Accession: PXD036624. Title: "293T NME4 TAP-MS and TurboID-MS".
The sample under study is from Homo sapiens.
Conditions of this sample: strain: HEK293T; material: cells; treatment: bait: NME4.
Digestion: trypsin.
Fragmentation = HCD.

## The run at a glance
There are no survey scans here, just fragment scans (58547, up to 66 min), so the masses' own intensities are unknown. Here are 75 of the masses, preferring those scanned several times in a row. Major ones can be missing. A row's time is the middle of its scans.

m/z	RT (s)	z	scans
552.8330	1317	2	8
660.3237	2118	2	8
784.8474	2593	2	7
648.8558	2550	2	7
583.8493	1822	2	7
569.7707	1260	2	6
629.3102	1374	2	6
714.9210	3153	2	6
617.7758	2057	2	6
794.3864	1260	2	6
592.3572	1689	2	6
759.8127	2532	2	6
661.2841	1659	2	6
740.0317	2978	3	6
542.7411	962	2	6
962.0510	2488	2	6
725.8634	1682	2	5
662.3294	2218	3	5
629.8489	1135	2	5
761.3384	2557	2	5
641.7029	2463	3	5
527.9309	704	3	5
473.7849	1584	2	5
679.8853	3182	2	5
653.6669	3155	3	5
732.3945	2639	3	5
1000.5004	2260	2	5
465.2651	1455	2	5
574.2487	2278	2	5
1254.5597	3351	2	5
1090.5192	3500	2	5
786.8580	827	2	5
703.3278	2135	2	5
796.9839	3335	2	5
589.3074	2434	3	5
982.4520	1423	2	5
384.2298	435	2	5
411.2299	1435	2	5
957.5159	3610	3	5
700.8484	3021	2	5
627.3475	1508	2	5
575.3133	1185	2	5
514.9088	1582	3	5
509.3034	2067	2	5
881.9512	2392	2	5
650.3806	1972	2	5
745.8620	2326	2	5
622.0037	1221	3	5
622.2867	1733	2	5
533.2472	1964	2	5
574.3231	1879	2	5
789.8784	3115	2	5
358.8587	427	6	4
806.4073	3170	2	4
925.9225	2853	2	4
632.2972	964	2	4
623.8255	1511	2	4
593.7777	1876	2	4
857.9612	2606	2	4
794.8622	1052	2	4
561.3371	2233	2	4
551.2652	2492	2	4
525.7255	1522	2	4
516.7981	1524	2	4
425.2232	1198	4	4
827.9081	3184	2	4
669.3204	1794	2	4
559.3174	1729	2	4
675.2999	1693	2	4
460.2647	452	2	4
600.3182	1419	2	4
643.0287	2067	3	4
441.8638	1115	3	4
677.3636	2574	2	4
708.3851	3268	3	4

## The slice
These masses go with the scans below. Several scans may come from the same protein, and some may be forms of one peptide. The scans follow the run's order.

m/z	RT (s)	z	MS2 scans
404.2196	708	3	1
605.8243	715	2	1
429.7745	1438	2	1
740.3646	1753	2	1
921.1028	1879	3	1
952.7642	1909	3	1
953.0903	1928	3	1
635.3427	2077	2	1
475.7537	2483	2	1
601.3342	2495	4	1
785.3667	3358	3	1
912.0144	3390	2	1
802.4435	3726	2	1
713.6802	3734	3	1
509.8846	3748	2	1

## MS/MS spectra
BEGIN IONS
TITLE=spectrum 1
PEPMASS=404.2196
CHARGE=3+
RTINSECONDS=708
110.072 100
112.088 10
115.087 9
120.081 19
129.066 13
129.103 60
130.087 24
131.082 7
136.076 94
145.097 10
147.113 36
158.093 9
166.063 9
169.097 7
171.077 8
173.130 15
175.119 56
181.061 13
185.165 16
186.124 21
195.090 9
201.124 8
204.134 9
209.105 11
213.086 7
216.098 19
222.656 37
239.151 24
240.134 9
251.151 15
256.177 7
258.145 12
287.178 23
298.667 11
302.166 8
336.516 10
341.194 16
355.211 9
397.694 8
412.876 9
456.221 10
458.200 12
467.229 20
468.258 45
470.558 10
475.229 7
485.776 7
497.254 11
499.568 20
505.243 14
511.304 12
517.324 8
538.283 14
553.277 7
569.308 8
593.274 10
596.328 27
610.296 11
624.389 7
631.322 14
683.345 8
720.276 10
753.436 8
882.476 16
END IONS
Suggested sequence: LSQEELHVQK
Match probability: 99%
Matched peaks:
147.11,y1
511.30,y4
624.39,y5
753.44,y6
882.48,y7
201.12,b2
129.10,y1-H2O
130.09,y1-NH3
258.15,y2-NH3
497.25,y8-NH3^2
173.13,a2
110.07,Imm-H
Apparently also in the isolation window: VRPDYTAQNLDHGK (4+), giving y2 204.13, b2 256.18, y3 341.19, y4 456.22, b4 468.26, y5 569.31, b5 631.32

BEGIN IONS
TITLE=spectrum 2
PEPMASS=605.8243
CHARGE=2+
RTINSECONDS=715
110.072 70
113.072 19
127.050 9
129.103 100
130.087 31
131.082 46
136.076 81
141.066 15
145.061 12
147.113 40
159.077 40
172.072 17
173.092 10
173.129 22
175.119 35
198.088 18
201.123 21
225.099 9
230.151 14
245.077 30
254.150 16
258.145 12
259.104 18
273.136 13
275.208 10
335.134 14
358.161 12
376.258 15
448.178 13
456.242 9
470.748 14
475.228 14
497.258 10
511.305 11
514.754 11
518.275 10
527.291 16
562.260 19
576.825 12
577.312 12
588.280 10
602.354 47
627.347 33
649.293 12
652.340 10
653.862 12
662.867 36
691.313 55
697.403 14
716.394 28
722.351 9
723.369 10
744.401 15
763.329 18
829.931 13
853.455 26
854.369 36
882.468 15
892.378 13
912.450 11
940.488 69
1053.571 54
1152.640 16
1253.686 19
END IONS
The same neutral mass as scan 1, in a different charge state and at about the same time. The peaks in common include scan 1's b2, y1, y4 and y7.
Suggested sequence: LSQEELHVQK
Match probability: 90%
Matched peaks:
147.11,y1
511.31,y4
882.47,y7
201.12,b2
129.10,y1-H2O
130.09,y1-NH3
258.15,y2-NH3
497.26,y8-NH3^2
173.13,a2
110.07,Imm-H

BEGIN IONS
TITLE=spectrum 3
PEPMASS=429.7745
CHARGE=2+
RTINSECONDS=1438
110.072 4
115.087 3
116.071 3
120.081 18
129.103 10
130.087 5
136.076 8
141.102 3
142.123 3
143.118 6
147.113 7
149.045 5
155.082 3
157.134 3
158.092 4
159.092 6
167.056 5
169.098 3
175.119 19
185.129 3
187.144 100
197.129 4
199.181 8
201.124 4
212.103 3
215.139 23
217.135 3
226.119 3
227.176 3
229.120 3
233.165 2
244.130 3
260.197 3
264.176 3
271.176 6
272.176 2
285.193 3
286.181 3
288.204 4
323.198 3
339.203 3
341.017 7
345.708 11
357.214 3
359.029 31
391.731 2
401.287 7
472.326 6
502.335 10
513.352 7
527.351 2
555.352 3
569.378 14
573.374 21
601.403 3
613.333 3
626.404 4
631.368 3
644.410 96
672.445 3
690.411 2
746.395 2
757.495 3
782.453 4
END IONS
Suggested sequence: KEVLTLR
Match probability: 75%
Next best: VEKTLLR (confidence 15%)
Matched peaks under the best match:
175.12,y1
288.20,y2
502.34,y4
601.40,y5
357.21,b3
158.09,y1-NH3
271.18,y2-NH3
339.20,b3-H2O

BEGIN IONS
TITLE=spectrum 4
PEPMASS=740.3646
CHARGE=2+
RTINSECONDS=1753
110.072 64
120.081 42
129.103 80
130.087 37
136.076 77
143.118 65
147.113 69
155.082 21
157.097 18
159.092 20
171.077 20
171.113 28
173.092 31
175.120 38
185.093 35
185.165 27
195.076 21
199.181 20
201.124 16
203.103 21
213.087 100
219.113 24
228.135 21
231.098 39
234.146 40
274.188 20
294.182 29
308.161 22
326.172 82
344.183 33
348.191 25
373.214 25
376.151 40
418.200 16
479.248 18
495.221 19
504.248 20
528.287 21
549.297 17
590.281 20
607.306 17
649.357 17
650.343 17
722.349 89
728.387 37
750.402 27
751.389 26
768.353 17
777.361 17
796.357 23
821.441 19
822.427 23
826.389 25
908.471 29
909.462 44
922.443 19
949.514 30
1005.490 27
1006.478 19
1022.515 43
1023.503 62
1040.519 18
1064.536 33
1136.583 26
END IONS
Suggested sequence: GIGGMDGTQQQIFK
Match probability: 90%
Matched peaks:
147.11,y1
294.18,y2
949.51,y8
1064.54,y9
171.11,b2
228.14,b3
129.10,y1-H2O
130.09,y1-NH3
143.12,a2
120.08,Imm-F

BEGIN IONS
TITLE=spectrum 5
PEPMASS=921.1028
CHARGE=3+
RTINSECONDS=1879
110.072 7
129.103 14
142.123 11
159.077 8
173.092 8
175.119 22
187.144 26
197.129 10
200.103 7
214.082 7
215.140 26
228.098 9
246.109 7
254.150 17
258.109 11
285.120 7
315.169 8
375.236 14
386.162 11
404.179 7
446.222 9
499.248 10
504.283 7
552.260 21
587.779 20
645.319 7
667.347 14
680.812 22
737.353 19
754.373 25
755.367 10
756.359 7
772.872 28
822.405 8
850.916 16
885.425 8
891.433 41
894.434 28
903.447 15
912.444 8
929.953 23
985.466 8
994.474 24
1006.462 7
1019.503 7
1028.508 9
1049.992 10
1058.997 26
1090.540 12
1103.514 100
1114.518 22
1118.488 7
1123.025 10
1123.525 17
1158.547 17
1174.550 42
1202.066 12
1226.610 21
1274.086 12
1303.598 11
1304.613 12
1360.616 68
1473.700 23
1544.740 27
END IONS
Suggested sequence: LTGSSAQEEASGVALGEAPDHSYESLR
Match probability: 99%
Matched peaks:
175.12,y1
375.24,y3
504.28,y4
667.35,y5
754.37,y6
891.43,y7
1006.46,y8
1103.51,y9
552.26,y9^2
1174.55,y10
587.78,y10^2
1303.60,y11
1360.62,y12
680.81,y12^2
1473.70,y13
737.35,y13^2
1544.74,y14
772.87,y14^2
822.41,y15^2
850.92,y16^2
894.43,y17^2
929.95,y18^2
994.47,y19^2
1059.00,y20^2
1123.03,y21^2
1158.55,y22^2
1202.07,y23^2
1274.09,y25^2
215.14,b2
446.22,b5
645.32,b7
885.43,y17-H2O^2
985.47,y19-H2O^2
1049.99,y20-H2O^2
1114.52,y21-NH3^2
197.13,b2-H2O
254.15,b3-H2O
499.25,b6-H2O
756.36,b8-H2O
187.14,a2
159.08,int(TG)
200.10,int(AQ)
228.10,int(TGS-H2O)
246.11,int(TGS)
258.11,int(QE)
315.17,int(ASGV)
110.07,Imm-H
1123.53,y21^2+i
1304.61,y11+i

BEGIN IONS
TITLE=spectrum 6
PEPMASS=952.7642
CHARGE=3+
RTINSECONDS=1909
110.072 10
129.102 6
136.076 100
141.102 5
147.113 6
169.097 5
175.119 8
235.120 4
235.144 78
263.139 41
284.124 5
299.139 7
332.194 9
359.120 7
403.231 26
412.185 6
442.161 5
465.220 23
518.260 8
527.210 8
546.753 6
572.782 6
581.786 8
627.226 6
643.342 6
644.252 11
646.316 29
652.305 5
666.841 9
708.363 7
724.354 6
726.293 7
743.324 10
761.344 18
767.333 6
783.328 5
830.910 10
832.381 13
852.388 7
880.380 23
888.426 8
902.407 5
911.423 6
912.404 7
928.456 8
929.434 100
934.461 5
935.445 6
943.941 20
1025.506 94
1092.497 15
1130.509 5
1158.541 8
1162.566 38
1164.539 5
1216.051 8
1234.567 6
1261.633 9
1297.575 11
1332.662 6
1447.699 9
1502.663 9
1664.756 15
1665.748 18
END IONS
Suggested sequence: VYYDGTVEQHPFGEAAYPADGADAGQK
Match probability: 99%
Matched peaks:
147.11,y1
332.19,y3
403.23,y4
518.26,y5
646.32,y7
761.34,y8
832.38,y9
929.43,y10
465.22,y10^2
1092.50,y11
546.75,y11^2
1234.57,y13
1664.76,y17
1158.54,y23^2
1216.05,y24^2
1297.58,y25^2
263.14,b2
129.10,y1-H2O
911.42,y10-H2O
912.40,y10-NH3
235.14,a2
141.10,int(PA-CO)
169.10,int(PA)
235.12,int(HP)
284.12,int(PAD)
359.12,int(DGAD)
412.19,int(PADGA)
442.16,int(YYD)
527.21,int(PADGAD)
110.07,Imm-H
136.08,Imm-Y
1665.75,y17+i

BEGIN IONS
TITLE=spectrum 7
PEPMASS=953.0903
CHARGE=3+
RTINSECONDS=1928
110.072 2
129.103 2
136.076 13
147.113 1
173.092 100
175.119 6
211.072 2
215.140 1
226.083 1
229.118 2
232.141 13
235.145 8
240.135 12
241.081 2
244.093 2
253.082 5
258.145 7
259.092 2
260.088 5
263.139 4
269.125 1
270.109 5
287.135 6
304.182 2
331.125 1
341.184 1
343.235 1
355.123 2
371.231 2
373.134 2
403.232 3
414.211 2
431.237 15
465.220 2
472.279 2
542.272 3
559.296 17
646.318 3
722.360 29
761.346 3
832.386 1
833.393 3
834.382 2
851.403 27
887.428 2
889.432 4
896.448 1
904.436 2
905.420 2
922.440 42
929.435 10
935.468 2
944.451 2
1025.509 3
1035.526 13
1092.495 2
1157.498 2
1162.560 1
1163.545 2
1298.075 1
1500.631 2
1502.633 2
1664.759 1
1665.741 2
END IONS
Relative to scan 6, the neutral mass is about 0.98 Da heavier. Recurring here: scan 6's y4, y7, y8, y9, y10, y10^2, y11 and y17. Shifted by that mass, divided by the ion's charge: that scan's y25^2 to 1298.08.
Suggested sequence: VYYDGTVEQ[+0.9840]HPFGEAAYPADGADAGQK
Match probability: 70%
Matched peaks:
147.11,y1
403.23,y4
646.32,y7
761.35,y8
832.39,y9
929.44,y10
465.22,y10^2
1092.50,y11
1163.55,y12
1664.76,y17
1298.08,y25^2
263.14,b2
129.10,y1-H2O
258.15,y2-NH3
235.15,a2
110.07,Imm-H
136.08,Imm-Y

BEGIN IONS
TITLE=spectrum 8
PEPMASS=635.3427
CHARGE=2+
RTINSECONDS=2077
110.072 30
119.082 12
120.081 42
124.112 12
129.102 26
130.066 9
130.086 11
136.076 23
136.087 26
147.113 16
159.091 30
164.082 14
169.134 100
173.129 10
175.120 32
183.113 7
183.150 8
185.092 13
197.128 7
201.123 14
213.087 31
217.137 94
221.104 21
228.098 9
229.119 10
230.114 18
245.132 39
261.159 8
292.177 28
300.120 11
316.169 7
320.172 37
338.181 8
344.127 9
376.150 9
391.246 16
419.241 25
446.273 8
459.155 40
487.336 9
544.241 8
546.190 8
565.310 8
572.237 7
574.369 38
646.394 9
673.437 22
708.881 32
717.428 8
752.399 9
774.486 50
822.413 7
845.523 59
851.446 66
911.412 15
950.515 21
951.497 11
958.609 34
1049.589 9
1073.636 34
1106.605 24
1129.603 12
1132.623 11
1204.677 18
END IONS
Suggested sequence: [+26.0157]-HGVVPLATYMR
Match probability: 85%
Matched peaks:
175.12,y1
851.45,y7
950.52,y8
1049.59,y9
1106.61,y10
164.08,b1
221.10,b2
320.17,b3
419.24,b4
136.09,a1
292.18,a3
391.25,a4
110.07,Imm-H
136.08,Imm-Y

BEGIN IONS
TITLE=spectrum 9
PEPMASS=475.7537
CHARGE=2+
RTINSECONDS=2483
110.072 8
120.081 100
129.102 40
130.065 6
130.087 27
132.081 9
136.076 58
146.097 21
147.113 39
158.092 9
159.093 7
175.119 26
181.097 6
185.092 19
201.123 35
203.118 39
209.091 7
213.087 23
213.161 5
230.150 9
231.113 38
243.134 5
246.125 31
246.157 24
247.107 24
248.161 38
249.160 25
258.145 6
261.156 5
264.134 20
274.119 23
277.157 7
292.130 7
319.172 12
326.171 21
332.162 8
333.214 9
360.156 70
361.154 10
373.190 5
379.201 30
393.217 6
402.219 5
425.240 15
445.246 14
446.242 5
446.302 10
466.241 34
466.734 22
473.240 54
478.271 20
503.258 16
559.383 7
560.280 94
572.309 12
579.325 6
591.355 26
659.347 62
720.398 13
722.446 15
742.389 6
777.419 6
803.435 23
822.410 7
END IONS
Suggested sequence: [+26.0157]-FGELVMTK
Match probability: 85%
Matched peaks:
147.11,y1
248.16,y2
379.20,y3
478.27,y4
591.36,y5
720.40,y6
777.42,y7
231.11,b2
360.16,b3
473.24,b4
572.31,b5
129.10,y1-H2O
130.09,y1-NH3
230.15,y2-H2O
146.10,a1
203.12,a2
332.16,a3
445.25,a4
120.08,Imm-F

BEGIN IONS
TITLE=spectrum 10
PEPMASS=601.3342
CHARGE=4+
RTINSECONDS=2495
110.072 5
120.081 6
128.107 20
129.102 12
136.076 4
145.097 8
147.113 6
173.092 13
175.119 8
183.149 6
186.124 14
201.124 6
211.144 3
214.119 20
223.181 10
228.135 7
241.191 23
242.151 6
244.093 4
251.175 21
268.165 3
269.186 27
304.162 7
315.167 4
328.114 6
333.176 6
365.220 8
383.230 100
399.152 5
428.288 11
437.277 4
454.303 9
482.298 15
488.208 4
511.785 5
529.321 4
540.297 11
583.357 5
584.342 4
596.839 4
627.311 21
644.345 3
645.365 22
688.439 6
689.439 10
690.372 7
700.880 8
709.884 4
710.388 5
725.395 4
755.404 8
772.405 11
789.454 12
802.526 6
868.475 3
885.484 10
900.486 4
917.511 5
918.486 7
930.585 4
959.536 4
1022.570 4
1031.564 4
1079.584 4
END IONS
Suggested sequence: KMGLVDQLVEPLGPGLKPPEER
Match probability: 99%
Matched peaks:
175.12,y1
304.16,y2
627.31,y5
755.40,y6
1022.57,y9
511.79,y9^2
1079.58,y10
540.30,y10^2
596.84,y11^2
645.37,y12^2
709.88,y13^2
529.32,b5
644.35,b6
772.41,b7
885.48,b8
700.88,y13-H2O^2
268.17,int(PLG)
365.22,int(PLGP)
710.39,y13^2+i

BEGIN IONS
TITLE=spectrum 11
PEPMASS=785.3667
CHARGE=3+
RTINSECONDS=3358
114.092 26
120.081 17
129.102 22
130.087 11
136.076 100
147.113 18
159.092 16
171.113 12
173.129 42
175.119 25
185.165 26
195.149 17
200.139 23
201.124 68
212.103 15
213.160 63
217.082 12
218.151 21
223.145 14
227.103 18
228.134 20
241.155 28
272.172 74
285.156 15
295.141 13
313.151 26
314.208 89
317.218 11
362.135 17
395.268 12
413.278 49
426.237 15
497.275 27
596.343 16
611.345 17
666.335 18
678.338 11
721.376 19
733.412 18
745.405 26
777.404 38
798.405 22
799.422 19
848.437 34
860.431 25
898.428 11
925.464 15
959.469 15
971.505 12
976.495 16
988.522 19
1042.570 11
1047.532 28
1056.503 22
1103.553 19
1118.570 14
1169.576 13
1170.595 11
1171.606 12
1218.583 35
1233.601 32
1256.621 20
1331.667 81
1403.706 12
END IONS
Suggested sequence: DTYYDTPELSLMQADHWLR
Match probability: 90%
Matched peaks:
175.12,y1
611.35,y4
925.46,y7
1056.50,y8
1256.62,y10
798.41,y13^2
217.08,b2
362.14,b3-H2O
136.08,Imm-Y
159.09,Imm-W
Apparently also in the isolation window: SLLVIPNTLAVNAAQDSTDLVAK (3+), giving y1 147.11, b2 201.12, y2 218.15, b3 314.21, y3 317.22, b4 413.28, y7 733.41, y8 848.44, y9 976.50, y10 1047.53, y11 1118.57

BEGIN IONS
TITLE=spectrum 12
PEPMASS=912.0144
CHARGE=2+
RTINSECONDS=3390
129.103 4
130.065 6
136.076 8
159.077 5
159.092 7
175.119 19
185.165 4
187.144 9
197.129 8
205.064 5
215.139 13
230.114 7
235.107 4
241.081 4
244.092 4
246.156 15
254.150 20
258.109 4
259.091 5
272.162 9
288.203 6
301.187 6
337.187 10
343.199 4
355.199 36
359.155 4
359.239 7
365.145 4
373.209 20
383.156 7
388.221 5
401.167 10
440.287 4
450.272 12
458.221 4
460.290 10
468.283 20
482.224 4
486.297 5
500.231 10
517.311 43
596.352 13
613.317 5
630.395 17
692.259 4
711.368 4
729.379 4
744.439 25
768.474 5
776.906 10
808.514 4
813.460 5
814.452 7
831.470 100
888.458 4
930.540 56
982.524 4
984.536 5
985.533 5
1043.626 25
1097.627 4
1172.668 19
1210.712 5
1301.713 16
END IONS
Suggested sequence: [+42.0106]-ETQVILLDTPGIISPGK
Match probability: 40%
Matched peaks:
301.19,y3
388.22,y4
768.47,y8
984.54,y10
1097.63,y11
1210.71,y12
401.17,b3
500.23,b4
613.32,b5
129.10,y1-H2O
383.16,b3-H2O
482.22,b4-H2O
985.53,y10+i

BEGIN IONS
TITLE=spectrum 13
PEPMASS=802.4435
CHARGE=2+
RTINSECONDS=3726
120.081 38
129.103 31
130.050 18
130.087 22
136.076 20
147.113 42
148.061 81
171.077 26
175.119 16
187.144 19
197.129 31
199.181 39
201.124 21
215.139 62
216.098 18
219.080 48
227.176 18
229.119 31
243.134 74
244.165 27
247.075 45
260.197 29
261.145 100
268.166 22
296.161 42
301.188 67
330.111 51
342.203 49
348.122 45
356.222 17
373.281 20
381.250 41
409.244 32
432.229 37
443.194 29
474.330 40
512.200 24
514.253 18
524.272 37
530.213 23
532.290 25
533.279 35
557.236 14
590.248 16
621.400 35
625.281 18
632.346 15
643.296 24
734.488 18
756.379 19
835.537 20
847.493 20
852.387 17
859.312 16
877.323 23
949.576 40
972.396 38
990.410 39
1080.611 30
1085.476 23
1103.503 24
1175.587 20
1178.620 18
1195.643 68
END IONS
Suggested sequence: [-17.0265]-QALIDMNTLFTLLK
Match probability: 99%
Matched peaks:
147.11,y1
260.20,y2
373.28,y3
474.33,y4
621.40,y5
734.49,y6
835.54,y7
949.58,y8
1080.61,y9
1195.64,y10
296.16,b3
409.24,b4
524.27,b5
129.10,y1-H2O
130.09,y1-NH3
1178.62,y10-NH3
852.39,b8-H2O
268.17,a3
381.25,a4
342.20,int(LID)
120.08,Imm-F
Apparently also in the isolation window: DMTLEGDDLILEIE (2+), giving y1 148.06, b2 247.08, y2 261.15, b3 348.12, b5 590.25, b8 877.32, b9 990.41

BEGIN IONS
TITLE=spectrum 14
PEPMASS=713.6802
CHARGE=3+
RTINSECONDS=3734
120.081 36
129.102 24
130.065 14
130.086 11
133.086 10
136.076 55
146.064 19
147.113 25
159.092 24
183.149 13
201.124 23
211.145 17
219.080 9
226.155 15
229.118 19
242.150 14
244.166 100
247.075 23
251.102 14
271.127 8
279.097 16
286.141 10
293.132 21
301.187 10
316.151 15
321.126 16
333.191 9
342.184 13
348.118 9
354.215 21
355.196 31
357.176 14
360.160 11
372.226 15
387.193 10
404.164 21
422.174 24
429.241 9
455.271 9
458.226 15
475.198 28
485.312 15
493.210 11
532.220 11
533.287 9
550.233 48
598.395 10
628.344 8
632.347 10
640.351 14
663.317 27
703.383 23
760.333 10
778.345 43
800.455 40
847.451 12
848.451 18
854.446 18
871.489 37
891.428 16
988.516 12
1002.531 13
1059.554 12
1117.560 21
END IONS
Suggested sequence: [+26.0157]-M[+15.9949]FTAGIDLMDMASDILQPK
Match probability: 85%
Matched peaks:
147.11,y1
244.17,y2
372.23,y3
485.31,y4
598.40,y5
800.46,y7
871.49,y8
1002.53,y9
1117.56,y10
321.13,b2
422.17,b3
493.21,b4
550.23,b5
663.32,b6
778.35,b7
891.43,b8
129.10,y1-H2O
130.09,y1-NH3
226.16,y2-H2O
354.22,y3-H2O
355.20,y3-NH3
404.16,b3-H2O
475.20,b4-H2O
532.22,b5-H2O
760.33,b7-H2O
146.06,a1
293.13,a2
201.12,int(ID-CO)
219.08,int(MD-CO)
229.12,int(ID)
242.15,int(LQ)
247.08,int(MD)
286.14,int(GID)
316.15,int(SDI)
357.18,int(AGID)
360.16,int(DLM)
120.08,Imm-F

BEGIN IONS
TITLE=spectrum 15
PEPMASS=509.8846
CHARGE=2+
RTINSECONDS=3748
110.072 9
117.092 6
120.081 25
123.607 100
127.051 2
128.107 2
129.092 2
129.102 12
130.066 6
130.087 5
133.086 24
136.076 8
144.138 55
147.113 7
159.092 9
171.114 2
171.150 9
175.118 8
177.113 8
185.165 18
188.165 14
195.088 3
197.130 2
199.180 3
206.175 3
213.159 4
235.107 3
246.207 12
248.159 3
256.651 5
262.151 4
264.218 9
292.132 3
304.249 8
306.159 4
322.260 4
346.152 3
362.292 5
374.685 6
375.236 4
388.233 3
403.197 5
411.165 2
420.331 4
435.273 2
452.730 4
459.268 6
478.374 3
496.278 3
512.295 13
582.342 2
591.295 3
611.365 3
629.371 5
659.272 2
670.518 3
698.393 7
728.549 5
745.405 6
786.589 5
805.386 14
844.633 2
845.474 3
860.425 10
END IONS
Suggested sequence: no peptide assigned

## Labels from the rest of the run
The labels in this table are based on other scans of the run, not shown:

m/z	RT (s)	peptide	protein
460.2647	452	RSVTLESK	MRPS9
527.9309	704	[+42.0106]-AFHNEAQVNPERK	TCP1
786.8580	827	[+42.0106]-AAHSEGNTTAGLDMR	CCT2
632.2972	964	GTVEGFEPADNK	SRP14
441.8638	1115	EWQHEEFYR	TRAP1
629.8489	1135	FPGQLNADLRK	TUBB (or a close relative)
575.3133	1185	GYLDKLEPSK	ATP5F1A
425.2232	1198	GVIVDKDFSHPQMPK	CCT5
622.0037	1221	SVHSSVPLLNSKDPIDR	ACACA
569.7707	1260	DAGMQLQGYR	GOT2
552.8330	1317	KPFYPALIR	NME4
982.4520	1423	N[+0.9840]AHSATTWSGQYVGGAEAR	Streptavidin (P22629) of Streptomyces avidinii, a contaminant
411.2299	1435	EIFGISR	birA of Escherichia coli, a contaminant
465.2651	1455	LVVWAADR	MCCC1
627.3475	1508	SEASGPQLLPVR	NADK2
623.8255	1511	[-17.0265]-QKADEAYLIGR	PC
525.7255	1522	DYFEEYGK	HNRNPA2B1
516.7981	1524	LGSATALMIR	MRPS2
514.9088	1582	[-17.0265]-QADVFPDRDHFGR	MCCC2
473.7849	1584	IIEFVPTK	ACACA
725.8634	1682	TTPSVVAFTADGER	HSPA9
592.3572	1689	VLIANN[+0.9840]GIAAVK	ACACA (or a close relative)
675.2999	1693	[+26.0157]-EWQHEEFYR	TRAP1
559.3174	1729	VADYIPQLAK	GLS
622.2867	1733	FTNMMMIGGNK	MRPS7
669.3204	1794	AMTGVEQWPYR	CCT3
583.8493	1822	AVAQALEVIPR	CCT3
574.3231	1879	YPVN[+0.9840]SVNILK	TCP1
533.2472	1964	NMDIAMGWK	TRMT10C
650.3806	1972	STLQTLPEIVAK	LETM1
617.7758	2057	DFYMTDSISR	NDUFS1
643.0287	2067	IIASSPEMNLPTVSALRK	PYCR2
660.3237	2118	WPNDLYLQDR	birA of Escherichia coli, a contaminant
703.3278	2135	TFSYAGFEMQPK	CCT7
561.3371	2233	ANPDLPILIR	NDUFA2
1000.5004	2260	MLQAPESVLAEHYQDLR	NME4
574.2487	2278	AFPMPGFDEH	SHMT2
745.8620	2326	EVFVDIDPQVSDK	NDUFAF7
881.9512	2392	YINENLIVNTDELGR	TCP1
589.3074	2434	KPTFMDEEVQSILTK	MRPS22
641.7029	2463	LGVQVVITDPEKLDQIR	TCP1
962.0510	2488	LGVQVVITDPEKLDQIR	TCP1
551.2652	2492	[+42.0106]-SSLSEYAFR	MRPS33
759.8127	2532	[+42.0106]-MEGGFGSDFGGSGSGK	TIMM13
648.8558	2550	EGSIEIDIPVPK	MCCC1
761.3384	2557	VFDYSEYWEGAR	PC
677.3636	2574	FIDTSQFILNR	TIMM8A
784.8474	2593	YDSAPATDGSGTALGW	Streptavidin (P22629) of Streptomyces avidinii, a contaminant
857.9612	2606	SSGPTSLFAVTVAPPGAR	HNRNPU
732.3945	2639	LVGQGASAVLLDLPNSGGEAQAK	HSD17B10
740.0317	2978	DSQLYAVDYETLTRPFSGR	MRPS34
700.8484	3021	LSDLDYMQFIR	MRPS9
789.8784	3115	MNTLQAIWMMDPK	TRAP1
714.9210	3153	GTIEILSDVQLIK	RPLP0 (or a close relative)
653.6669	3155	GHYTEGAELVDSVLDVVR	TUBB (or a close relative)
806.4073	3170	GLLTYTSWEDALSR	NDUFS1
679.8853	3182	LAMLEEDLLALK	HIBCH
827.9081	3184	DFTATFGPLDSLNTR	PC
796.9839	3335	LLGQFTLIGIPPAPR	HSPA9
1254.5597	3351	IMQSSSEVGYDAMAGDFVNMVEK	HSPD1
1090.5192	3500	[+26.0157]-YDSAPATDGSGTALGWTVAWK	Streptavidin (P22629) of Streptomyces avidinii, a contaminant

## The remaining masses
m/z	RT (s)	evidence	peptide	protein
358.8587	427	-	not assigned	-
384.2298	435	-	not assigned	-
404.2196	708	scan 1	LSQEELHVQK	TRMT2B
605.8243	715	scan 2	LSQEELHVQK	TRMT2B
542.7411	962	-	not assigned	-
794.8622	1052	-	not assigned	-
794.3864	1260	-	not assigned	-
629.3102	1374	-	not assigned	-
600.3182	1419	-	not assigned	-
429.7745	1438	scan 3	KEVLTLR (uncertain)	MOV10, if the peptide is right
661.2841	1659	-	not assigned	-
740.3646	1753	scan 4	GIGGMDGTQQQIFK	FASTKD1
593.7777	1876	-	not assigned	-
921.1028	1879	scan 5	LTGSSAQEEASGVALGEAPDHSYESLR	ECH1
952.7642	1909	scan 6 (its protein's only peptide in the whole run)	VYYDGTVEQHPFGEAAYPADGADAGQK	C6orf120 (rests on one peptide)
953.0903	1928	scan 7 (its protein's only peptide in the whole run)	VYYDGTVEQ[+0.9840]HPFGEAAYPADGADAGQK (uncertain)	C6orf120, if the peptide is right (rests on one peptide)
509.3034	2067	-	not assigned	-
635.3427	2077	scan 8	[+26.0157]-HGVVPLATYMR	RPL21
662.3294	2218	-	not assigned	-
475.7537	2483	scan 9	[+26.0157]-FGELVMTK	HADHA
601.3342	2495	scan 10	KMGLVDQLVEPLGPGLKPPEER	HADHA
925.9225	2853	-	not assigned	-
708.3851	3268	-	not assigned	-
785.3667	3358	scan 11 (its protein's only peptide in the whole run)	DTYYDTPELSLMQADHWLR	THTPA (rests on one peptide)
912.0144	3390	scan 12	[+42.0106]-ETQVILLDTPGIISPGK (only a guess)	ERAL1, if the peptide is right
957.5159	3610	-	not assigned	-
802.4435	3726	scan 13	[-17.0265]-QALIDMNTLFTLLK	ABCB7
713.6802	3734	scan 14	[+26.0157]-M[+15.9949]FTAGIDLMDMASDILQPK	ECH1
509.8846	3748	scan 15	not assigned	-

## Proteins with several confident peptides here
- Scans 5 and 14: 2 peptides of Delta(3,5)-Delta(2,4)-dienoyl-CoA isomerase, mitochondrial (ECH1, Q13011). These scans cover residues 33-59 and 113-131 of its 328 residues.
- Scans 9 and 10: 2 peptides of Trifunctional enzyme subunit alpha, mitochondrial (HADHA, P40939). These scans cover residues 214-235 and 327-334 of its 763 residues.